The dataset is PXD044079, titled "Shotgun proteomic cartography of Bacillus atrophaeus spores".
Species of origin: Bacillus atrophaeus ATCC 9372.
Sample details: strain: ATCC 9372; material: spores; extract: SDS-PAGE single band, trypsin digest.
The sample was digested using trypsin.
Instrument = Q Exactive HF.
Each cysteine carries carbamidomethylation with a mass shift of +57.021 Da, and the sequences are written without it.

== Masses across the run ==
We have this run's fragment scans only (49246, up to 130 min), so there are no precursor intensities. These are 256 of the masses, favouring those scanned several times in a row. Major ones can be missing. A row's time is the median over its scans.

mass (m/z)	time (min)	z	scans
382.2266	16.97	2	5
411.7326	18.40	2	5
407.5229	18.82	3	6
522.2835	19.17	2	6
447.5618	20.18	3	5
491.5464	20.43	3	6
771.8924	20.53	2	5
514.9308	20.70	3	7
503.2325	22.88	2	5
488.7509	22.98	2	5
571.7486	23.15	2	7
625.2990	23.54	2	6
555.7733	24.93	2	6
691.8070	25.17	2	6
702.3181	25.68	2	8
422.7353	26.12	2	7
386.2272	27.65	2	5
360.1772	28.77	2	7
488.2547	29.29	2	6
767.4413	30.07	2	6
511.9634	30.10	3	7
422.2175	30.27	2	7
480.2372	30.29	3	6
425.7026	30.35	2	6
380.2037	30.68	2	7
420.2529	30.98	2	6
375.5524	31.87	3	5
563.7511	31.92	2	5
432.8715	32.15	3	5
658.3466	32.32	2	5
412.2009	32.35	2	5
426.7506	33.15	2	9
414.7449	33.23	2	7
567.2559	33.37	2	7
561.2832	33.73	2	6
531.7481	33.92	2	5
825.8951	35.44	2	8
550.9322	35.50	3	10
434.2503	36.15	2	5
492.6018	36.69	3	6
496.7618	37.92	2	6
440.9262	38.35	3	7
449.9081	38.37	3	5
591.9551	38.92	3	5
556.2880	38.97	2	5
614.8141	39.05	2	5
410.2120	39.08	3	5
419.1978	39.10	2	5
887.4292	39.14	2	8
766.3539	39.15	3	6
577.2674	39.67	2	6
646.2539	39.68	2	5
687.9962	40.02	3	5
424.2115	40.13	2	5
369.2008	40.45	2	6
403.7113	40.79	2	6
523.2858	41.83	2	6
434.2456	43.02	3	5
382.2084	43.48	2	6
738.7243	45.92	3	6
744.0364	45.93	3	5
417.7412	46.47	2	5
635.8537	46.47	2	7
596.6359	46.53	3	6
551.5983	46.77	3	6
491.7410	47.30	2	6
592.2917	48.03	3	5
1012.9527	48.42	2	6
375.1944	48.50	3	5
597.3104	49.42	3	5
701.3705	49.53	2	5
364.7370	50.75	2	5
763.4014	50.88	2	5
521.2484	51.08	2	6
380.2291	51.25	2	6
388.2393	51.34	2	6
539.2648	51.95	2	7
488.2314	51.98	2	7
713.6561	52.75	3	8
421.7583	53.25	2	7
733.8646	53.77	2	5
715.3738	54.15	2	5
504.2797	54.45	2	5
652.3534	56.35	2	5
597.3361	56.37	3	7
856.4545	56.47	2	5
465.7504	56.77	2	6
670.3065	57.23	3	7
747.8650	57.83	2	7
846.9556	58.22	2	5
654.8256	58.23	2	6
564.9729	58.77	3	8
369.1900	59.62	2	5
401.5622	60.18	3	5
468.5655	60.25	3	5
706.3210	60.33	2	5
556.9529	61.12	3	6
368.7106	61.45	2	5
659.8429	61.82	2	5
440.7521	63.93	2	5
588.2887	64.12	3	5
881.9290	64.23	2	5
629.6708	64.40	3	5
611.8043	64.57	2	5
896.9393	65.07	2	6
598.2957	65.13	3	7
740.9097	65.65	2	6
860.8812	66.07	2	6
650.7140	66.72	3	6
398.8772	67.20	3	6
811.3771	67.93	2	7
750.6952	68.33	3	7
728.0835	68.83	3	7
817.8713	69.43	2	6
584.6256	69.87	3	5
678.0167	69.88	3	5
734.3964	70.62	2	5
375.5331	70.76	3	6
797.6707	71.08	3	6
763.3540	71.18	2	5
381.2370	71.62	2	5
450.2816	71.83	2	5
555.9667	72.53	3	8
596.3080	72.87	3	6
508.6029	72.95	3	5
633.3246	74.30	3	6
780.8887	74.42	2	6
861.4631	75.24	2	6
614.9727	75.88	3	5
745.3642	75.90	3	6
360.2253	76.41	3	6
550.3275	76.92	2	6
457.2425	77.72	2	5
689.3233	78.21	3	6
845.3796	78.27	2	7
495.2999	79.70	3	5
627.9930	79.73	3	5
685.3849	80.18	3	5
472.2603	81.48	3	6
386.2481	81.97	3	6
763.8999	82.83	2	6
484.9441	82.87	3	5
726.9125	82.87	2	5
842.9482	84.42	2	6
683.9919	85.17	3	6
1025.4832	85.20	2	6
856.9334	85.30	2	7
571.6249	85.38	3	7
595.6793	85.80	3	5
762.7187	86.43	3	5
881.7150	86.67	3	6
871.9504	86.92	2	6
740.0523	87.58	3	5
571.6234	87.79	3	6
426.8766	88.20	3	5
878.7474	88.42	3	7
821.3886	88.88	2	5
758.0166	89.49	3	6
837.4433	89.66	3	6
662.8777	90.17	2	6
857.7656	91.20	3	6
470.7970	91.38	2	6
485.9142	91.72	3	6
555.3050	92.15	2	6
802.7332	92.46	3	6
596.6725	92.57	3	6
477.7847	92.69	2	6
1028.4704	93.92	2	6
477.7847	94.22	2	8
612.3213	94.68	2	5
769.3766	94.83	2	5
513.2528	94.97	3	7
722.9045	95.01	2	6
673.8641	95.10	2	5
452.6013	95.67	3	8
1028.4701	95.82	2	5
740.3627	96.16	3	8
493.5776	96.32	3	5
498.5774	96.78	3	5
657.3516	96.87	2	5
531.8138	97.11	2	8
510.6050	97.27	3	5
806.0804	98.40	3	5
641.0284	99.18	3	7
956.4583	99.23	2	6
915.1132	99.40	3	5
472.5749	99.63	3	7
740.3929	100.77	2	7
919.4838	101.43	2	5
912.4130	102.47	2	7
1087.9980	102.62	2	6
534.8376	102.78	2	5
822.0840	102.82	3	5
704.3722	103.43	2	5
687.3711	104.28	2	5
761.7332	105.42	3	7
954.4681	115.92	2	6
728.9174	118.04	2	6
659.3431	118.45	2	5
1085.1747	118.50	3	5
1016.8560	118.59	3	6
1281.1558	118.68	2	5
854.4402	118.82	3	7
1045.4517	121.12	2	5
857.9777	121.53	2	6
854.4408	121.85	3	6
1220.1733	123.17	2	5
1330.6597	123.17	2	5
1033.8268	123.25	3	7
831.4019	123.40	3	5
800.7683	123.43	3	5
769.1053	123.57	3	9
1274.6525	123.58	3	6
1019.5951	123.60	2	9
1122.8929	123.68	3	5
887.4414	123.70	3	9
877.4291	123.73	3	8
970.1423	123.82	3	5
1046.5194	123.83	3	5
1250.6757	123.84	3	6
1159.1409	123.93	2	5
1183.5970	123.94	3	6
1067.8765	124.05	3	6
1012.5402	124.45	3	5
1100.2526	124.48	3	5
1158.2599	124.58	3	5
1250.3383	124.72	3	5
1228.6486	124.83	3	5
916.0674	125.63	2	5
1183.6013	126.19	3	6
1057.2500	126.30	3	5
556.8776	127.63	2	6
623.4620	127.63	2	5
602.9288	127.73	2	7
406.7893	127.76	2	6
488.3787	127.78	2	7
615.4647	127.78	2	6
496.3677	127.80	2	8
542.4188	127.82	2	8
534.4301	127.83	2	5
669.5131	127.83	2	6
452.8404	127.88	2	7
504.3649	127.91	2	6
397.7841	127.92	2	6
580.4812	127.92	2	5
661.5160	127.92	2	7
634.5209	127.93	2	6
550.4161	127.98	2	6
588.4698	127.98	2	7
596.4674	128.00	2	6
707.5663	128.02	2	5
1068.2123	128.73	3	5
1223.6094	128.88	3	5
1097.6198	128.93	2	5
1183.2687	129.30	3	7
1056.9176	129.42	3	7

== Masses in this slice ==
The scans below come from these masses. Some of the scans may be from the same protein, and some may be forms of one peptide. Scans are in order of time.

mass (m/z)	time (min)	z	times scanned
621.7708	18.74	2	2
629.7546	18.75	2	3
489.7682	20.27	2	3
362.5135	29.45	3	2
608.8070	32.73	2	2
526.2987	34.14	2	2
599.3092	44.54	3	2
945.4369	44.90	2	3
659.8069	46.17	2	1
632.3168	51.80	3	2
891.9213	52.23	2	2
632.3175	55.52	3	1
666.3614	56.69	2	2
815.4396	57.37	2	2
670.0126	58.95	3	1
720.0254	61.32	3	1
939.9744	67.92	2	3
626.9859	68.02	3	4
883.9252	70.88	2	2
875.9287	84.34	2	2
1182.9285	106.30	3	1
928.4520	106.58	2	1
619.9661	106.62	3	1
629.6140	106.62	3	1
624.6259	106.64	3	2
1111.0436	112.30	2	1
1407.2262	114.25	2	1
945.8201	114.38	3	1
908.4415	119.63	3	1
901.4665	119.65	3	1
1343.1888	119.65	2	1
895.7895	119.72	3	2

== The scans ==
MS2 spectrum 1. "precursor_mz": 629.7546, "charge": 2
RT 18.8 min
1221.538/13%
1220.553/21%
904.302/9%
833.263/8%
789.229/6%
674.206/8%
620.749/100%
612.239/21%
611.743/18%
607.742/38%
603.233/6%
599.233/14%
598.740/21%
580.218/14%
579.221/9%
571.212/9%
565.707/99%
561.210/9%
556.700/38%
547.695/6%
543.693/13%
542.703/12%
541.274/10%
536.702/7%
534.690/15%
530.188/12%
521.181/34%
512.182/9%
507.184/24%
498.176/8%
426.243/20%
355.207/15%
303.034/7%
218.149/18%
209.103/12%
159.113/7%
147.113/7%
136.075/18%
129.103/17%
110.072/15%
Sequences that fit:
1. VSYNTDDAHAK + a calcium ion in place of two protons (+37.947 Da) (site open) (90%)
Fragment ions:
110.072,immonium H
129.103,y1-H2O+
136.075,immonium Y
147.113,y1+
159.113,a2+
209.103,AH internal
218.149,y2+
355.207,y3+
426.243,y4+
512.182,b9-H2O++
521.181,b9++
536.702,y9++
541.274,y5+
547.695,b10-H2O++
556.700,b10++
571.212,y10-H2O++
580.218,y10++
620.749,precursor-H2O++
833.263,b7+
904.302,b8+

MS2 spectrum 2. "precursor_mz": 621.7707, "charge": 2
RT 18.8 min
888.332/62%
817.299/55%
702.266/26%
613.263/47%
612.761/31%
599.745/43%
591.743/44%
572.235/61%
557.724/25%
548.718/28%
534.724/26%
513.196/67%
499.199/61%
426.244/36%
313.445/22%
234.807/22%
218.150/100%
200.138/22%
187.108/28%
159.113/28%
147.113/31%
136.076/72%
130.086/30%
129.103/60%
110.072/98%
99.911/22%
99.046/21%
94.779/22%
Against scan 1, this peptide measures about 15.97 Da lighter. The peaks in common include that scan's y1+, y2+ and y4+. Moved by the same mass, divided by the ion's charge: that scan's b7+ to 817.299, b8+ to 888.332, b9++ to 513.196, b10++ to 548.718, y10++ to 572.235.
Sequences that fit:
1. VSYNTDDAHAK + a sodium ion in place of a proton (+21.982 Da) (site open) (90%)
Fragment ions:
110.072,immonium H
129.103,y1-H2O+
130.086,y1-NH3+
136.076,immonium Y
147.113,y1+
159.113,a2+
187.108,b2+
200.138,y2-H2O+
218.150,y2+
426.244,y4+
513.196,b9++
548.718,b10++
572.235,y10++
612.761,precursor-H2O++
613.263,precursor-NH3++
702.266,b6+
817.299,b7+
888.332,b8+

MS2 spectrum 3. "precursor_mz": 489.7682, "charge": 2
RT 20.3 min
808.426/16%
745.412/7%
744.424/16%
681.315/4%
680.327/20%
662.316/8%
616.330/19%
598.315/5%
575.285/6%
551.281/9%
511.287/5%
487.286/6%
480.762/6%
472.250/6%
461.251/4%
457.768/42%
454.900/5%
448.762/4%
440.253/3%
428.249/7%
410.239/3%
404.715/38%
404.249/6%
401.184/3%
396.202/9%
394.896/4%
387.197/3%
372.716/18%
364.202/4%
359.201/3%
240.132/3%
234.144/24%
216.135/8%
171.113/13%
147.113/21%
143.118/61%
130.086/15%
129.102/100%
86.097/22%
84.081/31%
Sequences that fit:
1. GLKEM[Oxidation]GLSK (99%)
Fragment ions:
84.081,immonium K-NH3
86.097,immonium L/I
129.102,y1-H2O+
130.086,y1-NH3+
143.118,a2+
147.113,y1+
171.113,b2+
216.135,y2-H2O+
234.144,y2+
372.716,y7-CH4SO++
396.202,y7-NH3++
404.249,y4+
404.715,y7++
410.239,b4-H2O+
428.249,b4+
457.768,precursor-CH4SO++
480.762,precursor-H2O++
487.286,y5-CH4SO+
511.287,b5-CH4SO+
551.281,y5+
575.285,b5+
616.330,y6-CH4SO+
662.316,y6-H2O+
680.327,y6+
744.424,y7-CH4SO+
808.426,y7+

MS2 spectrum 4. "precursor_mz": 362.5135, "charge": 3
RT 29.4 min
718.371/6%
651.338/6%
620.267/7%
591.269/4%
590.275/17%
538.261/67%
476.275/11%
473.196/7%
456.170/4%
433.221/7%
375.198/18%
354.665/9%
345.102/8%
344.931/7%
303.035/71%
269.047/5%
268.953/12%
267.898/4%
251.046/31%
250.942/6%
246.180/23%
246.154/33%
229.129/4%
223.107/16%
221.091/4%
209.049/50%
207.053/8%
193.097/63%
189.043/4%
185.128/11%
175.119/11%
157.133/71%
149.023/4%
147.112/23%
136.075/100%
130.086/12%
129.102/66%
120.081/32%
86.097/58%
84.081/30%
Sequences that fit:
1. GYFKDNDVK (99%)
Fragment ions:
84.081,immonium K-NH3
120.081,immonium F
129.102,y1-H2O+
130.086,y1-NH3+
136.075,immonium Y
147.112,y1+
193.097,a2+
221.091,b2+
246.180,y2+
345.102,DND internal
433.221,y7++
473.196,KDND internal
590.275,y5+
718.371,y6+

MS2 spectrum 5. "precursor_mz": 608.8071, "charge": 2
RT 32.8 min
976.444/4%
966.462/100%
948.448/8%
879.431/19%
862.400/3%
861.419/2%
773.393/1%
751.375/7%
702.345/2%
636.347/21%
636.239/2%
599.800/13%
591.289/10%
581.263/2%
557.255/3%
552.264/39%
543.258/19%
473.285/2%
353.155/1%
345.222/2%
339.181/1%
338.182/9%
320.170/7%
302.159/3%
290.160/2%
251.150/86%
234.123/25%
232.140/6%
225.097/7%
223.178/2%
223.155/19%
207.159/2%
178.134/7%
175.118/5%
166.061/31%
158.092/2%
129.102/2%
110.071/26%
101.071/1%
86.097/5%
Sequences that fit:
1. LHSQDYQIGR (99%)
Fragment ions:
86.097,immonium L/I
101.071,immonium Q
110.071,immonium H
158.092,y1-NH3+
175.118,y1+
223.155,a2+
225.097,HS internal
232.140,y2+
251.150,b2+
320.170,b3-H2O+
338.182,b3+
345.222,y3+
353.155,HSQ internal
473.285,y4+
543.258,y9-H2O++
552.264,y9++
581.263,b5+
599.800,precursor-H2O++
636.347,y5+
751.375,y6+
861.419,y7-H2O+
862.400,y7-NH3+
879.431,y7+
948.448,y8-H2O+
966.462,y8+

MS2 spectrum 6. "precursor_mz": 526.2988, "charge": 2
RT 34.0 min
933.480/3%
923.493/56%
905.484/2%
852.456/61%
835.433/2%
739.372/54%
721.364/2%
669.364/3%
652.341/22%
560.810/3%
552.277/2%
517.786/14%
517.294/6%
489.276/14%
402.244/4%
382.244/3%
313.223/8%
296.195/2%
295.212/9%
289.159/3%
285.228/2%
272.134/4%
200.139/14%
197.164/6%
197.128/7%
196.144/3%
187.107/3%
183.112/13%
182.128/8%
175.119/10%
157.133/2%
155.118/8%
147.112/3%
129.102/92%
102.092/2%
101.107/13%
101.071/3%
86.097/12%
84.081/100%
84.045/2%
Sequences that fit:
1. KALSYSINR (99%)
Fragment ions:
84.081,immonium K-NH3
86.097,immonium L/I
101.107,a1+
175.119,y1+
182.128,b2-H2O+
183.112,b2-NH3+
200.139,b2+
272.134,y2-NH3+
285.228,a3+
289.159,y2+
295.212,b3-H2O+
296.195,b3-NH3+
313.223,b3+
382.244,b4-H2O+
402.244,y3+
489.276,y4+
517.294,precursor-H2O++
517.786,precursor-NH3++
652.341,y5+
721.364,y6-H2O+
739.372,y6+
835.433,y7-NH3+
852.456,y7+
905.484,y8-H2O+
923.493,y8+

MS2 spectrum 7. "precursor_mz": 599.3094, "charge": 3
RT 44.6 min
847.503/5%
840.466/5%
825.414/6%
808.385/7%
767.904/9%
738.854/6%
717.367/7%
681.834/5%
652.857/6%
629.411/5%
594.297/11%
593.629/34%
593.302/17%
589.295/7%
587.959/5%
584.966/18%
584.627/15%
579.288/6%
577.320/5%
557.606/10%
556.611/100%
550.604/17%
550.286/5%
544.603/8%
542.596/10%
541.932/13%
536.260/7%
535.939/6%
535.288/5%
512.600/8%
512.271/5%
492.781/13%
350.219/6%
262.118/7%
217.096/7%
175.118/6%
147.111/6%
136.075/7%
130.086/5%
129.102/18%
Sequences that fit:
1. FNTEAKPLNNVNIRK with a calcium ion in place of two protons (+37.947 Da); the site is not settled (40%)
Fragment ions:
129.102,y1-H2O+
130.086,y1-NH3+
147.111,y1+
262.118,b2+
512.271,y13+++
550.286,y14+++
593.302,precursor-H2O+++
593.629,precursor-NH3+++
629.411,y5+
717.367,y12++
738.854,b13-NH3++
767.904,y13++
825.414,b14++
840.466,y7-NH3+

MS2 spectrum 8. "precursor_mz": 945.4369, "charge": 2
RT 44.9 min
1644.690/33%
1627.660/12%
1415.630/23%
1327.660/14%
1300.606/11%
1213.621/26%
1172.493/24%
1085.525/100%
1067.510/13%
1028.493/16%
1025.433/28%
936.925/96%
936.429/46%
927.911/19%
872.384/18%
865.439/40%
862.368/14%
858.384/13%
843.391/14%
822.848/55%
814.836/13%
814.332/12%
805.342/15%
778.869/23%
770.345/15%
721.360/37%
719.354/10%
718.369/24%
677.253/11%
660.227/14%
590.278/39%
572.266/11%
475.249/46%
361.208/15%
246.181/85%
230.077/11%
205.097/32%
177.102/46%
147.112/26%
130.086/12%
Against scan 4, the neutral mass is about 804.34 Da heavier. The peaks in common include that scan's y1+, y2+, y5+ and y6+. Shifted by that mass: that scan's b2+ to 1025.433 (b9+ here).
Sequences that fit:
1. GFEDNNKGYFKDNDVK (99%)
Fragment ions:
130.086,y1-NH3+
147.112,y1+
177.102,a2+
205.097,b2+
230.077,DN internal
246.181,y2+
361.208,y3+
475.249,y4+
572.266,y5-H2O+
590.278,y5+
660.227,b6-NH3+
677.253,b6+
718.369,y6+
721.360,y12++
778.869,y13++
805.342,b7+
814.332,b14-NH3++
814.836,b14-NH3++ isotope
822.848,b14++
843.391,y14++
862.368,b8+
865.439,y7+
872.384,b15++
936.429,precursor-H2O++
936.925,precursor-NH3++
1025.433,b9+
1067.510,y9-H2O+
1085.525,y9+
1172.493,b10+
1213.621,y10+
1327.660,y11+
1415.630,b12+
1627.660,b14-NH3+
1644.690,b14+

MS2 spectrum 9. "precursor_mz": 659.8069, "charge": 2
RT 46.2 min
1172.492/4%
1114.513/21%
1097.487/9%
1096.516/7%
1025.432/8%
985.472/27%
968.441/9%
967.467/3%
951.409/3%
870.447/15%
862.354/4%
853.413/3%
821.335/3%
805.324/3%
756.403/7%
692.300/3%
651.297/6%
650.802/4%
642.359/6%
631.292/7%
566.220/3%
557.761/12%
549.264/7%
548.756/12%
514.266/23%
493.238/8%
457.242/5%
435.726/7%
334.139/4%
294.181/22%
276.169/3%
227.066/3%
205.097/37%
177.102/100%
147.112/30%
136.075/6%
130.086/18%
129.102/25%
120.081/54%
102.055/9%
Compared with scan 8, the neutral mass is about 571.26 Da lighter. The peaks in common include that scan's b2+, b9+, b10+ and y1+. Moved by the same mass, divided by the ion's charge: that scan's y7+ to 294.181 (y2+ here), y9+ to 514.266 (y4+ here), y10+ to 642.359 (y5+ here), y11+ to 756.403 (y6+ here), y12++ to 435.726 (y7++ here).
Sequences that fit:
1. GFEDNNKGYFK (99%)
Fragment ions:
102.055,immonium E
120.081,immonium F
129.102,y1-H2O+
130.086,y1-NH3+
136.075,immonium Y
147.112,y1+
177.102,a2+
205.097,b2+
276.169,y2-H2O+
294.181,y2+
334.139,b3+
435.726,y7++
457.242,y3+
493.238,y8++
514.266,y4+
548.756,y9-H2O++
557.761,y9++
631.292,y10++
642.359,y5+
650.802,precursor-H2O++
651.297,precursor-NH3++
756.403,y6+
853.413,y7-NH3+
870.447,y7+
967.467,y8-H2O+
968.441,y8-NH3+
985.472,y8+
1025.432,b9+
1097.487,y9-NH3+
1114.513,y9+
1172.492,b10+

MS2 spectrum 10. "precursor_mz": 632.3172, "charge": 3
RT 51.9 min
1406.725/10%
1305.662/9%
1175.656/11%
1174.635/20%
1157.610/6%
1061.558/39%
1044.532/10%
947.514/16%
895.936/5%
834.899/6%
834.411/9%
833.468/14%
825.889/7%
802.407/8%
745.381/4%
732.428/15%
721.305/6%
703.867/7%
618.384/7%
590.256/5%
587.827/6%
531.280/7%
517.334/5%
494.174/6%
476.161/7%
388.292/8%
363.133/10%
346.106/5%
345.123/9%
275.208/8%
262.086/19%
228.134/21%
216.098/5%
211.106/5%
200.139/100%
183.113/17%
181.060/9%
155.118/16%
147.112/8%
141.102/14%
Sequences that fit:
1. NINM[Oxidation]TMINNTNTELKK (99%)
Fragment ions:
147.112,y1+
200.139,a2+
211.106,b2-NH3+
216.098,NT internal
228.134,b2+
262.086,NM[Oxidation] internal
275.208,y2+
345.123,NM[Oxidation]T-H2O internal
363.133,NM[Oxidation]T internal
388.292,y3+
494.174,NM[Oxidation]TM internal
517.334,y4+
531.280,y9++
587.827,y10++
590.256,b5+
618.384,y5+
703.867,y12++
721.305,b6+
732.428,y6+
802.407,y14-CH4SO++
825.889,y14-NH3++
833.468,y7+
834.411,y14++
947.514,y8+
1044.532,y9-NH3+
1061.558,y9+
1157.610,y10-NH3+
1174.635,y10+
1305.662,y11+
1406.725,y12+

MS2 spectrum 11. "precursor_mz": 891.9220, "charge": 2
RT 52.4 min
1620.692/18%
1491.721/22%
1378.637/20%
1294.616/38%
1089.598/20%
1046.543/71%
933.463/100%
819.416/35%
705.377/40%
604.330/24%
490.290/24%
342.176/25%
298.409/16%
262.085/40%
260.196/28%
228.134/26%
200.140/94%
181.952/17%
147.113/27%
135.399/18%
Against scan 10, this peptide measures about 112.10 Da lighter. The peaks in common include that scan's b2+ and y1+. Shifted by that mass: scan 10's y12+ to 1294.616 (y11+ here).
Sequences that fit:
1. NINM[Oxidation]TM[Oxidation]INNTNTELK (99%)
Fragment ions:
147.113,y1+
200.140,a2+
228.134,b2+
260.196,y2+
262.085,NM[Oxidation] internal
342.176,b3+
490.290,y4+
604.330,y5+
705.377,y6+
819.416,y7+
933.463,y8+
1046.543,y9+
1294.616,y11+

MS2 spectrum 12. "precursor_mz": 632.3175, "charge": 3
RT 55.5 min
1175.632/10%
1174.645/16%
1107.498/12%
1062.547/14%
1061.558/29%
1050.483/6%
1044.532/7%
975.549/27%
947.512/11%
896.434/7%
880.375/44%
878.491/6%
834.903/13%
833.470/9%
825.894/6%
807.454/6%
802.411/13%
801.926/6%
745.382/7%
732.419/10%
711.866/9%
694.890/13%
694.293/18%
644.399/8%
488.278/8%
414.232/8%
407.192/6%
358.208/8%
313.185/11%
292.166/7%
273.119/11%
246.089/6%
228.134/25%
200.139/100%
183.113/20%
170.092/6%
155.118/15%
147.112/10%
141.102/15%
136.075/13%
The same precursor as scan 10, but 4 min later. A modification may sit on another residue here, which would move the fragments between the two sites. The peaks in common include that scan's b2+, y1+, y6+, y7+, y8+, y9+ and y10+.
Sequences that fit:
1. NINMTM[Oxidation]INNTNTELKK (85%)
2. NINM[Oxidation]TMINNTNTELKK (15%)
The doubt is over which residue is modified.
Fragment ions (top candidate):
147.112,y1+
200.139,a2+
228.134,b2+
246.089,NM internal
711.866,y12++
732.419,y6+
825.894,y14-NH3++
833.470,y7+
947.512,y8+
1044.532,y9-NH3+
1061.558,y9+
1174.645,y10+
Likely also present: YKDVPSKTPAYGEVLVK (3+), giving b2+ 292.166, b3+ 407.192, y6+ 644.399, y7+ 807.454, y8+ 878.491, y9+ 975.549

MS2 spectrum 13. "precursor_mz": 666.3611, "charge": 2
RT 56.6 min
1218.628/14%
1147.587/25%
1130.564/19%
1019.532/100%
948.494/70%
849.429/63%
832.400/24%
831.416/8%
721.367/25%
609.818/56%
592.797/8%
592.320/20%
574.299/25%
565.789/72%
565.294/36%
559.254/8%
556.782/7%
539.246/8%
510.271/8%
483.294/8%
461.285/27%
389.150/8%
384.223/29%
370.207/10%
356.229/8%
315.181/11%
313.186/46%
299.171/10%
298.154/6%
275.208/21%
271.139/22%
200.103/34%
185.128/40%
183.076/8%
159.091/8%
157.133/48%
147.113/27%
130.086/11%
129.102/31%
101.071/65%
Sequences that fit:
1. IAQAVQEMWKK (99%)
Fragment ions:
101.071,immonium Q
129.102,y1-H2O+
130.086,y1-NH3+
147.113,y1+
157.133,a2+
159.091,immonium W
185.128,b2+
200.103,AQ internal
271.139,AQA internal
275.208,y2+
299.171,QAV internal
313.186,b3+
315.181,WK internal
356.229,a4+
370.207,AQAV internal
384.223,b4+
389.150,QEM internal
461.285,y3+
483.294,b5+
510.271,y8++
565.294,y9-H2O++
565.789,y9-NH3++
574.299,y9++
592.320,y4+
609.818,y10++
721.367,y5+
831.416,y6-H2O+
832.400,y6-NH3+
849.429,y6+
948.494,y7+
1019.532,y8+
1130.564,y9-NH3+
1147.587,y9+
1218.628,y10+

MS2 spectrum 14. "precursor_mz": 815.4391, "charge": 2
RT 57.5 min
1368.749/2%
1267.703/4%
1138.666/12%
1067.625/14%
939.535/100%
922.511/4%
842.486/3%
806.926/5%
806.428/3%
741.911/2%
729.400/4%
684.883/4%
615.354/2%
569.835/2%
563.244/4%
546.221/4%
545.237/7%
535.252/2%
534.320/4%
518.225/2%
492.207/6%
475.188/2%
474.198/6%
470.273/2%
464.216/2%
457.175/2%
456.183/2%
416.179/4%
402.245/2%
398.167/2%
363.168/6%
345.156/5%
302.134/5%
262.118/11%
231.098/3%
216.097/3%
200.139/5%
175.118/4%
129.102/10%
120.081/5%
Sequences that fit:
1. FNTEAKPLNNVNIR (99%)
Fragment ions:
120.081,immonium F
175.118,y1+
200.139,AK internal
216.097,NT internal
231.098,TE internal
262.118,b2+
302.134,TEA internal
345.156,b3-H2O+
363.168,b3+
402.245,y3+
416.179,NTEA internal
464.216,a4+
470.273,y8++
474.198,b4-H2O+
475.188,b4-NH3+
492.207,b4+
534.320,y9++
535.252,a5+
545.237,b5-H2O+
546.221,b5-NH3+
563.244,b5+
569.835,y10++
615.354,y5+
684.883,y12++
729.400,y6+
741.911,y13++
806.428,precursor-H2O++
806.926,precursor-NH3++
842.486,y7+
922.511,y8-NH3+
939.535,y8+
1067.625,y9+
1138.666,y10+
1267.703,y11+
1368.749,y12+

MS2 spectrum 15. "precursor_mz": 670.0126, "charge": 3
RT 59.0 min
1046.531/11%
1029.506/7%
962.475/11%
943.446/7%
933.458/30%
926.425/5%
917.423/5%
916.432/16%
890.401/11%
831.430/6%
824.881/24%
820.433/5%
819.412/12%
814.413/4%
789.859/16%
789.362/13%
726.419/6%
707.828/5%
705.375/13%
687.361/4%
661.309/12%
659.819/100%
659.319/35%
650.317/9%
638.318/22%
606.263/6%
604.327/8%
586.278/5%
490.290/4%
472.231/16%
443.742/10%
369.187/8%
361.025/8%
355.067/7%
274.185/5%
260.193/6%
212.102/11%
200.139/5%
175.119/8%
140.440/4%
Relative to scan 11, the neutral mass is about 225.19 Da heavier. The peaks in common include that scan's y2+, y4+, y5+, y6+, y7+, y8+ and y9+.
Sequences that fit:
1. LKNINM[Oxidation]TMINNTNTELK (95%)
Fragment ions:
260.193,y2+
490.290,y4+
604.327,y5+
687.361,y6-H2O+
705.375,y6+
814.413,b7-NH3+
819.412,y7+
831.430,b7+
916.432,y8-NH3+
933.458,y8+
962.475,b8+
1029.506,y9-NH3+
1046.531,y9+

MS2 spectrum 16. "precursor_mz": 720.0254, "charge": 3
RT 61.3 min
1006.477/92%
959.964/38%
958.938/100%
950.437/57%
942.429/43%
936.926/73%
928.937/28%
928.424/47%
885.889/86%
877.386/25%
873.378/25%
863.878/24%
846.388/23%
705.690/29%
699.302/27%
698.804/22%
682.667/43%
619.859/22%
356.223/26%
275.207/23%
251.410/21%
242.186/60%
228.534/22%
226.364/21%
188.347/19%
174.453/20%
Sequences that fit:
1. LKNINMTMINNTNTELKK + a calcium ion in place of two protons (+37.947 Da) (site open) (30%)
Fragment ions:
242.186,b2+
275.207,y2+
356.223,b3+
877.386,b15-NH3++
885.889,b15++
942.429,b16++
950.437,y16-NH3++
958.938,y16++
1006.477,b17++

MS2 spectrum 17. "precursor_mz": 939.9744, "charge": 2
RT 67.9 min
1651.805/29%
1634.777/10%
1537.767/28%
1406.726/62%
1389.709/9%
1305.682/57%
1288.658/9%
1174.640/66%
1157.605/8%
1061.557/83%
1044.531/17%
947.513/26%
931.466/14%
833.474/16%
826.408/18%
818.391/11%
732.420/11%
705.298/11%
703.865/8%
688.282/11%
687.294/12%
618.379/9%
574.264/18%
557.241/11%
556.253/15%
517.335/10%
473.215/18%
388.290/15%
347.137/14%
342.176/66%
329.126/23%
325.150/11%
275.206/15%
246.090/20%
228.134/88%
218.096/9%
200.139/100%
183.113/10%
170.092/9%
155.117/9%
Against scan 10, the neutral mass is about 16.00 Da lighter. Shared peaks include scan 10's y6+, y7+, y8+, y9+, y10+, y11+, y12+ and y12++. Moved by the same mass, divided by the ion's charge: scan 10's b5+ to 574.264, b6+ to 705.298, y14++ to 826.408.
Sequences that fit:
1. NINMTMINNTNTELKK (99%)
Fragment ions:
200.139,a2+
218.096,NM-CO internal
228.134,b2+
246.090,NM internal
275.206,y2+
325.150,b3-NH3+
329.126,NMT-H2O internal
342.176,b3+
347.137,NMT internal
388.290,y3+
473.215,b4+
517.335,y4+
556.253,b5-H2O+
557.241,b5-NH3+
574.264,b5+
618.379,y5+
687.294,b6-H2O+
688.282,b6-NH3+
703.865,y12++
705.298,b6+
732.420,y6+
818.391,b7+
826.408,y14++
833.474,y7+
931.466,precursor-NH3++
947.513,y8+
1044.531,y9-NH3+
1061.557,y9+
1157.605,y10-NH3+
1174.640,y10+
1288.658,y11-NH3+
1305.682,y11+
1389.709,y12-NH3+
1406.726,y12+
1537.767,y13+
1634.777,y14-NH3+
1651.805,y14+

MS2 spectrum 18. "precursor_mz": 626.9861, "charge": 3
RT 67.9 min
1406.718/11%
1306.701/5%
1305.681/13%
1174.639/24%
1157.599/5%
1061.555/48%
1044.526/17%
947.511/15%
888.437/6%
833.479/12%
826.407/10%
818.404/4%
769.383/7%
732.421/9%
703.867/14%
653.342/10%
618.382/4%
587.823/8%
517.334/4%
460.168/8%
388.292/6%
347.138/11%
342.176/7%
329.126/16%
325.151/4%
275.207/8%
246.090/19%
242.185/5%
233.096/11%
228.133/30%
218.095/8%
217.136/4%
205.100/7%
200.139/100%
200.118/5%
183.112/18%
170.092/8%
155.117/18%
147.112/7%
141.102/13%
The same neutral mass as scan 17, in a different charge state and at about the same time. The peaks in common include that scan's y7+, y8+, y9+, y10+, y11+, y12+, y12++ and y14++.
Sequences that fit:
1. NINMTMINNTNTELKK (99%)
Fragment ions:
147.112,y1+
200.139,a2+
205.100,MT-CO internal
218.095,NM-CO internal
228.133,b2+
233.096,MT internal
242.185,LK internal
246.090,NM internal
275.207,y2+
325.151,b3-NH3+
329.126,NMT-H2O internal
342.176,b3+
347.138,NMT internal
388.292,y3+
517.334,y4+
587.823,y10++
618.382,y5+
653.342,y11++
703.867,y12++
732.421,y6+
769.383,y13++
826.407,y14++
833.479,y7+
947.511,y8+
1044.526,y9-NH3+
1061.555,y9+
1157.599,y10-NH3+
1174.639,y10+
1305.681,y11+
1406.718,y12+

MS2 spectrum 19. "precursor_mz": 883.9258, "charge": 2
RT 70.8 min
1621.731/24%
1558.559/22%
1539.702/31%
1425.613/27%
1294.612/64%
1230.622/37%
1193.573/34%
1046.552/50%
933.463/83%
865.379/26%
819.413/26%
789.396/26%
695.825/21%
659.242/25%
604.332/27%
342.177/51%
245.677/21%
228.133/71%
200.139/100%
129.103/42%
Against scan 11, the neutral mass is about 15.99 Da lighter. Shared peaks include scan 11's b2+, b3+, y5+, y7+, y8+, y9+ and y11+.
Sequences that fit:
1. NINMTM[Oxidation]INNTNTELK (99%)
Fragment ions:
129.103,y1-H2O+
200.139,a2+
228.133,b2+
342.177,b3+
604.332,y5+
819.413,y7+
933.463,y8+
1046.552,y9+
1193.573,y10+
1230.622,y11-CH4SO+
1294.612,y11+
1539.702,y13+

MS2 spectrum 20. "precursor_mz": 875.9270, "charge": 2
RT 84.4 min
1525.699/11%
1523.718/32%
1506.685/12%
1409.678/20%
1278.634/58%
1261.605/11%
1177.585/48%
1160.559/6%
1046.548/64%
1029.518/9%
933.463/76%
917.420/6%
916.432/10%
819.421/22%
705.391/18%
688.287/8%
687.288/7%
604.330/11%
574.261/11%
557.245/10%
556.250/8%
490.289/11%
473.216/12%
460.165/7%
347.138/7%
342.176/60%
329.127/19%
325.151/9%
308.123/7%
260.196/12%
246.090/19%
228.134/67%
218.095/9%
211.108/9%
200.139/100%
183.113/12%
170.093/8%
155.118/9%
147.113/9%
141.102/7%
Compared with scan 19, this peptide measures about 16.00 Da lighter. Shared peaks include that scan's b2+, b3+, y5+, y7+, y8+ and y9+. Shifted by that mass: scan 19's y10+ to 1177.585, y11+ to 1278.634, y13+ to 1523.718.
Sequences that fit:
1. NINMTMINNTNTELK (99%)
Fragment ions:
147.113,y1+
200.139,a2+
211.108,b2-NH3+
218.095,NM-CO internal
228.134,b2+
246.090,NM internal
260.196,y2+
325.151,b3-NH3+
329.127,NMT-H2O internal
342.176,b3+
347.138,NMT internal
473.216,b4+
490.289,y4+
556.250,b5-H2O+
574.261,b5+
604.330,y5+
687.288,b6-H2O+
819.421,y7+
916.432,y8-NH3+
933.463,y8+
1029.518,y9-NH3+
1046.548,y9+
1160.559,y10-NH3+
1177.585,y10+
1261.605,y11-NH3+
1278.634,y11+
1409.678,y12+
1506.685,y13-NH3+
1523.718,y13+

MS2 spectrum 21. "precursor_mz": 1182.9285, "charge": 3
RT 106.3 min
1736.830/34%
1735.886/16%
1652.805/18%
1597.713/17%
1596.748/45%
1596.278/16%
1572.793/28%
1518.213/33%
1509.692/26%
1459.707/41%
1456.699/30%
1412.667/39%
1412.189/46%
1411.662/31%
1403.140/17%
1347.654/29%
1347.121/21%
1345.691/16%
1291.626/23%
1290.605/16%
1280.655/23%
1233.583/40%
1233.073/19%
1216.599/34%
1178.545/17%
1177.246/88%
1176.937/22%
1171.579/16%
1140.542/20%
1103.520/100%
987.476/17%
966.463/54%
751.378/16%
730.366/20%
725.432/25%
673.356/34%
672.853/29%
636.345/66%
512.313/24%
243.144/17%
Compared with scan 5, this peptide measures about 2330.16 Da heavier. Shared peaks include scan 5's y5+, y6+ and y8+.
Sequences that fit:
1. KNLGVNVELDNSEWNVYIDKLHSQDYQIGR (99%)
Fragment ions:
243.144,b2+
512.313,b5+
636.345,y5+
672.853,y11++
673.356,y11++ isotope
725.432,b7+
730.366,y12++
751.378,y6+
966.463,y8+
1103.520,y9+
1176.937,precursor-H2O+++
1177.246,precursor-NH3+++
1216.599,y10+
1233.073,y20++
1233.583,y20++ isotope
1290.605,y21++
1403.140,y23-NH3++
1411.662,y23++
1459.707,y12+
1509.692,y25-NH3++
1518.213,y25++
1572.793,y13+
1596.278,y27++
1652.805,y28++
1735.886,y14+

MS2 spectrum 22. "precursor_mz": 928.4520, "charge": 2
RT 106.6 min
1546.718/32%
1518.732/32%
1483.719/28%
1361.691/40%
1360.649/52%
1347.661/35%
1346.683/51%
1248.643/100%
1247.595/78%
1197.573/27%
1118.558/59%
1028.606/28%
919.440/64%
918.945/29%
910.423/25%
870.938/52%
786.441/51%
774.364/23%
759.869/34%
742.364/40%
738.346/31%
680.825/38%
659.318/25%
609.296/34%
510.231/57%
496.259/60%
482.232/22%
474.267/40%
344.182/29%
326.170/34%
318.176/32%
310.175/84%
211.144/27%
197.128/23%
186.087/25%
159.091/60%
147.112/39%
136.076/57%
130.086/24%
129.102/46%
Sequences that fit: no confident match

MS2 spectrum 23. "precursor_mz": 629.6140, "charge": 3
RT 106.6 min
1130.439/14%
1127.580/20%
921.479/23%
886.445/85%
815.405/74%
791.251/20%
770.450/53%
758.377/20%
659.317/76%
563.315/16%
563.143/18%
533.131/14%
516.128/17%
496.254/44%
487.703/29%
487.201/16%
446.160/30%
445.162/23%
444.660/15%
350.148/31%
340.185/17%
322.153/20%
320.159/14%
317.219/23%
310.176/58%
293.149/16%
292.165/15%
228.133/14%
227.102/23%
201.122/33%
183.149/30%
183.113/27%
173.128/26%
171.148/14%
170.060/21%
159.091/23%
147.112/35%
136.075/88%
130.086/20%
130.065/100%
Sequences that fit:
1. DGSLHVEPIAGVYWYK with an iron(III) ion in place of three protons (+52.911 Da) (unlocalised) (90%)
Fragment ions:
130.086,y1-NH3+
136.075,immonium Y
147.112,y1+
159.091,immonium W
173.128,SL-CO internal
183.113,SL-H2O internal
201.122,SL internal
227.102,EP internal
228.133,AGV internal
292.165,y2-H2O+
293.149,y2-NH3+
310.176,y2+
320.159,GVY internal
322.153,YW-CO internal
340.185,EPI internal
350.148,YW internal
444.660,b8++
496.254,y3+
563.143,b5+
659.317,y4+
758.377,y5+
791.251,b7+
815.405,y6+
886.445,y7+

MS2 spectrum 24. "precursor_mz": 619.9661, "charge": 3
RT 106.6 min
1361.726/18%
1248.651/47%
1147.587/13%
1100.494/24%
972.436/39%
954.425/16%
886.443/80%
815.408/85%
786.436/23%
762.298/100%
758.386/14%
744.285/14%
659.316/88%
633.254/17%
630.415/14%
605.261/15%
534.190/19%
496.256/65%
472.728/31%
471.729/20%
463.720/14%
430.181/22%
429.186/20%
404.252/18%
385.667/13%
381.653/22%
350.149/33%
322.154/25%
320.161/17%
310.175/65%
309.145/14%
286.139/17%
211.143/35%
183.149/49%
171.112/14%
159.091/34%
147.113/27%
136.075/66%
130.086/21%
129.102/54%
Against scan 23, the neutral mass is about 28.94 Da lighter. Shared peaks include scan 23's y1+, y2+, y3+, y4+, y5+, y6+ and y7+. Shifted by that mass, divided by the ion's charge: that scan's b5+ to 534.190, b7+ to 762.298, b8++ to 430.181.
Sequences that fit:
1. DGSLHVEPIAGVYWYK with an aluminium ion in place of three protons (+23.958 Da); the site is not settled (90%)
Fragment ions:
129.102,y1-H2O+
130.086,y1-NH3+
136.075,immonium Y
147.113,y1+
159.091,immonium W
183.149,PI-CO internal
211.143,PI internal
310.175,y2+
320.161,GVY internal
322.154,YW-CO internal
350.149,YW internal
381.653,b7++
430.181,b8++
496.256,y3+
534.190,b5+
605.261,a6+
633.254,b6+
659.316,y4+
744.285,b7-H2O+
758.386,y5+
762.298,b7+
815.408,y6+
886.443,y7+
954.425,b9-H2O+
972.436,b9+
1100.494,b11+

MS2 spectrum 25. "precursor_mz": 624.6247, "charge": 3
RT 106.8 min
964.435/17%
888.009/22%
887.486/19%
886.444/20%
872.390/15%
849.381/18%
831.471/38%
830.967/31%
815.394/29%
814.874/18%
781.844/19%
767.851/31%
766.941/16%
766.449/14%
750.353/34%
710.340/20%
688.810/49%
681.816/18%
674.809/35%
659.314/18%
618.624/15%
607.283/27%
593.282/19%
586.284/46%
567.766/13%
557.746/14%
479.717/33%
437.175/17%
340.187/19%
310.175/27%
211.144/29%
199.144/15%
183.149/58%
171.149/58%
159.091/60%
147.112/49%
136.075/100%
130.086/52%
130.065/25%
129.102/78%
Against scan 24, this peptide measures about 13.98 Da heavier. The peaks in common include that scan's y1+, y2+, y4+, y6+ and y7+. Shifted by that mass, divided by the ion's charge: scan 24's b8++ to 437.175.
Sequences that fit:
1. DGSLHVEPIAGVYWYK with a calcium ion in place of two protons (+37.947 Da); the site is not settled (90%)
Fragment ions:
129.102,y1-H2O+
130.086,y1-NH3+
136.075,immonium Y
147.112,y1+
159.091,immonium W
183.149,PI-CO internal
211.144,PI internal
310.175,y2+
437.175,b8++
557.746,b11++
586.284,y15+++
607.283,b12++
618.624,precursor-H2O+++
659.314,y4+
681.816,y11++
688.810,b13++
750.353,y12++
781.844,b14++
815.394,y6+
886.444,y7+

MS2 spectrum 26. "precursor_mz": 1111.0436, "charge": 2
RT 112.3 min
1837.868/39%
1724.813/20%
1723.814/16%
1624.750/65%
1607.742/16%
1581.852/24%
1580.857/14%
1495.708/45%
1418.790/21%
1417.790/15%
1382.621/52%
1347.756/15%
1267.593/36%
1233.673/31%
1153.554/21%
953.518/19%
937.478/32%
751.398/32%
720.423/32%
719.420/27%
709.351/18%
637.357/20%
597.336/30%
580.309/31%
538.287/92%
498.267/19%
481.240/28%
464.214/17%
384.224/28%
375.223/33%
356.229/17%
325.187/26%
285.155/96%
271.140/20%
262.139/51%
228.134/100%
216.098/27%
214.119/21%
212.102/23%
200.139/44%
Sequences that fit:
1. NLGVNVELDNSEWNVYIDK (99%)
Fragment ions:
200.139,a2+
214.119,VN internal
228.134,b2+
262.139,y2+
271.140,GVN internal
285.155,b3+
356.229,a4+
375.223,y3+
384.224,b4+
481.240,b5-NH3+
498.267,b5+
538.287,y4+
580.309,b6-NH3+
597.336,b6+
637.357,y5+
709.351,b7-NH3+
751.398,y6+
937.478,y7+
1153.554,y9+
1267.593,y10+
1382.621,y11+
1495.708,y12+
1624.750,y13+
1723.814,y14+
1724.813,y14+ isotope
1837.868,y15+

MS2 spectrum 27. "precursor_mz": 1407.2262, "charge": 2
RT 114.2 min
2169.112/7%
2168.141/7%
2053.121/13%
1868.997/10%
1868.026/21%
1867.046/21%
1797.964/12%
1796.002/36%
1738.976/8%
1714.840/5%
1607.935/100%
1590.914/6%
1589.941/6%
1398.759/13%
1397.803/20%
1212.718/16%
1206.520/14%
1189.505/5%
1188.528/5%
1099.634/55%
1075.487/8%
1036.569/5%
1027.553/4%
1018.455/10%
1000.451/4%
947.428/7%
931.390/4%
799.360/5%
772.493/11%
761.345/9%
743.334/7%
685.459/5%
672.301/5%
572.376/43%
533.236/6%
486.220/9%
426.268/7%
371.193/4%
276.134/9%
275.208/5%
Sequences that fit:
1. FQAGELDWAGMPLGQLPTESLPSLKK (99%)
Fragment ions:
275.208,y2+
276.134,b2+
371.193,AGEL internal
426.268,PSLK internal
533.236,b5+
572.376,y5+
685.459,y6+
743.334,b7-H2O+
761.345,b7+
772.493,y7+
947.428,b8+
1000.451,b9-H2O+
1018.455,b9+
1075.487,b10+
1099.634,y10+
1188.528,b11-H2O+
1189.505,b11-NH3+
1206.520,b11+
1212.718,y11+
1397.803,y13+
1589.941,y15-H2O+
1590.914,y15-NH3+
1607.935,y15+
1714.840,b16+
1738.976,y16+
1796.002,y17+
1867.046,y18+
2053.121,y19+
2168.141,y20+

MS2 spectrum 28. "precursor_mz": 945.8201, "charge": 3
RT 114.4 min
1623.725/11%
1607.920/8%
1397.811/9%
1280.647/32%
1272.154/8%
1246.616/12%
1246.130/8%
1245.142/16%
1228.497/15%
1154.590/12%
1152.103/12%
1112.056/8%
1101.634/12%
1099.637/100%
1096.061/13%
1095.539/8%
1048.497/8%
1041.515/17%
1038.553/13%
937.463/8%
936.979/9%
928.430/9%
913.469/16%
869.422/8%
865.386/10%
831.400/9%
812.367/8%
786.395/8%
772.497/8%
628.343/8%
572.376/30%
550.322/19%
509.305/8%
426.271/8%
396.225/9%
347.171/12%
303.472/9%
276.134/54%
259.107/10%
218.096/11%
Sequences that fit:
1. FQAGELDWAGMPLGQLPTESLPSLKK plus a sodium ion in place of a proton (+21.982 Da), site not determined (40%)
Fragment ions:
259.107,b2-NH3+
276.134,b2+
347.171,b3+
396.225,PLGQ internal
426.271,PSLK internal
509.305,PLGQL internal
550.322,y10++
572.376,y5+
772.497,y7+
1099.637,y10+
1152.103,y21++
1228.497,b11+
1245.142,y23++
1272.154,y24-NH3++
1280.647,y24++
1397.811,y13+
1607.920,y15+
1623.725,b15+

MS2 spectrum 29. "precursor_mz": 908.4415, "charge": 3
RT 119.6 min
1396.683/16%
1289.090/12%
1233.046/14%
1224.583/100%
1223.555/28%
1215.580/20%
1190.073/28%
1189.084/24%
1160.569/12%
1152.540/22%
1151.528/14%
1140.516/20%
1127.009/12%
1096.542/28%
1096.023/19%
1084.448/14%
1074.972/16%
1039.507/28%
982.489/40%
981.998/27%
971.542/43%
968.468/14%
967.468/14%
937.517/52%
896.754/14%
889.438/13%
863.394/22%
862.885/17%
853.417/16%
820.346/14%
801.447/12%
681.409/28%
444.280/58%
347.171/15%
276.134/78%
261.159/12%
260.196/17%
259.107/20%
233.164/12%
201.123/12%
Sequences that fit:
1. FQAGELDWAGMPLGQLPTESLPSLK and a calcium ion in place of two protons (+37.947 Da), position not fixed by the fragments (40%)
Fragment ions:
201.123,SL internal
259.107,b2-NH3+
260.196,y2+
276.134,b2+
347.171,b3+
444.280,y4+
853.417,y16++
981.998,y18++
1039.507,y19++
1096.023,y20++
1160.569,y21++
1189.084,y22++
1215.580,y23-H2O++
1224.583,y23++

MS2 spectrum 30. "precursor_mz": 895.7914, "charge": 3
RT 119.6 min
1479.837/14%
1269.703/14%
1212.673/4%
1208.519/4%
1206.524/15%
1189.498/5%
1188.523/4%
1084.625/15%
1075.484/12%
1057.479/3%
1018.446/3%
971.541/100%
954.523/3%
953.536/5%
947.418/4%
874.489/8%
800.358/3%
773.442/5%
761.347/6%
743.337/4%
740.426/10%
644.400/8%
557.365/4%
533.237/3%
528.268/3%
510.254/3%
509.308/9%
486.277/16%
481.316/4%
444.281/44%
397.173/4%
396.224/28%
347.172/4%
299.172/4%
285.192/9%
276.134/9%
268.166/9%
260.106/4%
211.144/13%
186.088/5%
Relative to scan 27, the neutral mass is about 128.09 Da lighter. Recurring here: that scan's b2+, b5+, b7+, b8+, b10+ and b11+. Moved by the same mass: scan 27's y5+ to 444.281 (y4+ here), y6+ to 557.365 (y5+ here), y7+ to 644.400 (y6+ here), y10+ to 971.541 (y9+ here), y11+ to 1084.625 (y10+ here).
Sequences that fit:
1. FQAGELDWAGMPLGQLPTESLPSLK (99%)
Fragment ions:
186.088,GQ internal
211.144,PL internal
260.106,AGM internal
268.166,PLG internal
276.134,b2+
299.172,LGQ internal
347.172,b3+
396.224,PLGQ internal
444.281,y4+
486.277,y9++
509.308,PLGQL internal
528.268,PTESL internal
533.237,b5+
557.365,y5+
644.400,y6+
740.426,y14++
743.337,b7-H2O+
761.347,b7+
773.442,y7+
874.489,y8+
947.418,b8+
953.536,y9-H2O+
954.523,y9-NH3+
971.541,y9+
1057.479,b10-H2O+
1075.484,b10+
1084.625,y10+
1188.523,b11-H2O+
1189.498,b11-NH3+
1206.524,b11+
1212.673,y11+
1269.703,y12+
1479.837,y14+

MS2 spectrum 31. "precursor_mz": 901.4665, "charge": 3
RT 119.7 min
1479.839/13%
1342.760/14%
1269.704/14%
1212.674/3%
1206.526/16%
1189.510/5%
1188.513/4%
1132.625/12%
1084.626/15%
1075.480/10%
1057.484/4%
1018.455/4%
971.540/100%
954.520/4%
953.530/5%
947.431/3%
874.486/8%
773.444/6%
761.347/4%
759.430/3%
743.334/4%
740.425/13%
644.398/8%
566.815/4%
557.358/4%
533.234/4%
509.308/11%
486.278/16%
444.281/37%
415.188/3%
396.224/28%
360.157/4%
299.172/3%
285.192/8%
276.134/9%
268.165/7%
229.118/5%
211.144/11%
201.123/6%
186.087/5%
Sequences that fit:
1. FQAGELDWAGM[Oxidation]PLGQLPTESLPSLK isolated at M+1 (90%)
Fragment ions:
186.087,GQ internal
201.123,SL internal
211.144,PL internal
229.118,LD internal
268.165,PLG internal
276.134,b2+
299.172,LGQ internal
396.224,PLGQ internal
444.281,y4+
486.278,y9++
509.308,PLGQL internal
533.234,b5+
557.358,y5+
644.398,y6+
740.425,y14++
743.334,b7-H2O+
761.347,b7+
773.444,y7+
874.486,y8+
947.431,b8+
953.530,y9-H2O+
954.520,y9-NH3+
971.540,y9+
1018.455,b9+
1057.484,b10-H2O+
1075.480,b10+
1084.626,y10+
1212.674,y11+
1269.704,y12+
1479.839,y14+

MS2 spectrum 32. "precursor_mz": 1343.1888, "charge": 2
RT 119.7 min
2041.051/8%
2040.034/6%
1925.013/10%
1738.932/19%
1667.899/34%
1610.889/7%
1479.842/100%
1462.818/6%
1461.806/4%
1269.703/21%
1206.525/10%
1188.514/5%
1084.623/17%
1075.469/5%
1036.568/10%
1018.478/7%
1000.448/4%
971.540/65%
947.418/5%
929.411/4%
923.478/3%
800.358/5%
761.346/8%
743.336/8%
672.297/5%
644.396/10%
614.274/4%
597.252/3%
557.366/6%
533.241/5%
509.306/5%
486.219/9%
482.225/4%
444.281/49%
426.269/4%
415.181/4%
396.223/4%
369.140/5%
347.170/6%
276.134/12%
Same neutral mass as scan 30, in a different charge state and at about the same time. Recurring here: scan 30's b11+, y4+, y5+, y6+, y9+, y10+, y12+ and y14+.
Sequences that fit:
1. FQAGELDWAGMPLGQLPTESLPSLK (99%)
Fragment ions:
276.134,b2+
347.170,b3+
396.223,PLGQ internal
415.181,GELD internal
426.269,y4-H2O+
444.281,y4+
509.306,PLGQL internal
533.241,b5+
557.366,y5+
644.396,y6+
743.336,b7-H2O+
761.346,b7+
929.411,b8-H2O+
947.418,b8+
971.540,y9+
1000.448,b9-H2O+
1084.623,y10+
1188.514,b11-H2O+
1206.525,b11+
1269.703,y12+
1462.818,y14-NH3+
1479.842,y14+
1610.889,y15+
1667.899,y16+
1738.932,y17+
1925.013,y18+
2040.034,y19+
2041.051,y19+ isotope

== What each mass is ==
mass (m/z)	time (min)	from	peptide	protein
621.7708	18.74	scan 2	VSYNTDDAHAK with a sodium ion in place of a proton (+21.982 Da) (unlocalised)	Oligopeptide ABC transporter (Binding lipoprotein) (A0ABM5LUU7)
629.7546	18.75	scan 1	VSYNTDDAHAK and a calcium ion in place of two protons (+37.947 Da), position not fixed by the fragments	Oligopeptide ABC transporter (Binding lipoprotein) (A0ABM5LUU7)
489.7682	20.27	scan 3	GLKEM[Oxidation]GLSK	Oligopeptide ABC transporter (Binding lipoprotein) (A0ABM5LUU7)
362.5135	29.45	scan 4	GYFKDNDVK	Oligopeptide ABC transporter (Binding lipoprotein) (A0ABM5LUU7)
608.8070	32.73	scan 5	LHSQDYQIGR	Oligopeptide ABC transporter (Binding lipoprotein) (A0ABM5LUU7)
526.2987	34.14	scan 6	KALSYSINR	Oligopeptide ABC transporter (Binding lipoprotein) (A0ABM5LUU7)
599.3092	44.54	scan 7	FNTEAKPLNNVNIRK with a calcium ion in place of two protons (+37.947 Da) (unlocalised) (only a guess)	Oligopeptide ABC transporter (Binding lipoprotein) (A0ABM5LUU7), if the peptide is right
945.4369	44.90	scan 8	GFEDNNKGYFKDNDVK	Oligopeptide ABC transporter (Binding lipoprotein) (A0ABM5LUU7)
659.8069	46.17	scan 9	GFEDNNKGYFK	Oligopeptide ABC transporter (Binding lipoprotein) (A0ABM5LUU7)
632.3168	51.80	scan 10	NINM[Oxidation]TMINNTNTELKK	Oligopeptide ABC transporter (Binding lipoprotein) (A0ABM5LUU7)
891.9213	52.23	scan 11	NINM[Oxidation]TM[Oxidation]INNTNTELK	Oligopeptide ABC transporter (Binding lipoprotein) (A0ABM5LUU7)
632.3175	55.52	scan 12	NINMTM[Oxidation]INNTNTELKK (site uncertain)	Oligopeptide ABC transporter (Binding lipoprotein) (A0ABM5LUU7)
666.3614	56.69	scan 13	IAQAVQEMWKK	Oligopeptide ABC transporter (Binding lipoprotein) (A0ABM5LUU7)
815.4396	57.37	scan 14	FNTEAKPLNNVNIR	Oligopeptide ABC transporter (Binding lipoprotein) (A0ABM5LUU7)
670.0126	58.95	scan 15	LKNINM[Oxidation]TMINNTNTELK	Oligopeptide ABC transporter (Binding lipoprotein) (A0ABM5LUU7)
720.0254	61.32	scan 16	LKNINMTMINNTNTELKK with a calcium ion in place of two protons (+37.947 Da); the site is not settled (only a guess)	Oligopeptide ABC transporter (Binding lipoprotein) (A0ABM5LUU7), if the peptide is right
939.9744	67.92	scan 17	NINMTMINNTNTELKK	Oligopeptide ABC transporter (Binding lipoprotein) (A0ABM5LUU7)
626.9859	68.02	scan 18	NINMTMINNTNTELKK	Oligopeptide ABC transporter (Binding lipoprotein) (A0ABM5LUU7)
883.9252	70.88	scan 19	NINMTM[Oxidation]INNTNTELK	Oligopeptide ABC transporter (Binding lipoprotein) (A0ABM5LUU7)
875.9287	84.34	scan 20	NINMTMINNTNTELK	Oligopeptide ABC transporter (Binding lipoprotein) (A0ABM5LUU7)
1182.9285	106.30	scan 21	KNLGVNVELDNSEWNVYIDKLHSQDYQIGR	Oligopeptide ABC transporter (Binding lipoprotein) (A0ABM5LUU7)
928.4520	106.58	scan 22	no label	-
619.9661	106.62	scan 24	DGSLHVEPIAGVYWYK and an aluminium ion in place of three protons (+23.958 Da), position not fixed by the fragments	Oligopeptide ABC transporter (Binding lipoprotein) (A0ABM5LUU7)
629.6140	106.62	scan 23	DGSLHVEPIAGVYWYK plus an iron(III) ion in place of three protons (+52.911 Da), site not determined	Oligopeptide ABC transporter (Binding lipoprotein) (A0ABM5LUU7)
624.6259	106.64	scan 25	DGSLHVEPIAGVYWYK plus a calcium ion in place of two protons (+37.947 Da), site not determined	Oligopeptide ABC transporter (Binding lipoprotein) (A0ABM5LUU7)
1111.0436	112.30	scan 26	NLGVNVELDNSEWNVYIDK	Oligopeptide ABC transporter (Binding lipoprotein) (A0ABM5LUU7)
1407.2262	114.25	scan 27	FQAGELDWAGMPLGQLPTESLPSLKK	Oligopeptide ABC transporter (Binding lipoprotein) (A0ABM5LUU7)
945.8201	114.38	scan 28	FQAGELDWAGMPLGQLPTESLPSLKK, carrying a sodium ion in place of a proton (+21.982 Da) at an undetermined site (only a guess)	Oligopeptide ABC transporter (Binding lipoprotein) (A0ABM5LUU7), if the peptide is right
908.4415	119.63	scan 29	FQAGELDWAGMPLGQLPTESLPSLK with a calcium ion in place of two protons (+37.947 Da); the site is not settled (only a guess)	Oligopeptide ABC transporter (Binding lipoprotein) (A0ABM5LUU7), if the peptide is right
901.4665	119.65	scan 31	FQAGELDWAGM[Oxidation]PLGQLPTESLPSLK isolated at M+1	Oligopeptide ABC transporter (Binding lipoprotein) (A0ABM5LUU7)
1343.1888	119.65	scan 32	FQAGELDWAGMPLGQLPTESLPSLK	Oligopeptide ABC transporter (Binding lipoprotein) (A0ABM5LUU7)
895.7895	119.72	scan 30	FQAGELDWAGMPLGQLPTESLPSLK	Oligopeptide ABC transporter (Binding lipoprotein) (A0ABM5LUU7)

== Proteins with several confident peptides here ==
- Scans 1, 2, 3, 4, 5, 6, 8, 9, 10, 11, 12, 13, 14, 15, 17, 18, 19, 20, 21, 23, 24, 25, 26, 27, 30, 31 and 32: 17 peptides of Oligopeptide ABC transporter (Binding lipoprotein) (BATR1942_03350, A0ABM5LUU7). These scans cover residues 245-327, 352-367, 376-384 and 393-443 of its 545 residues. Scans 7, 16, 28 and 29 may belong here too.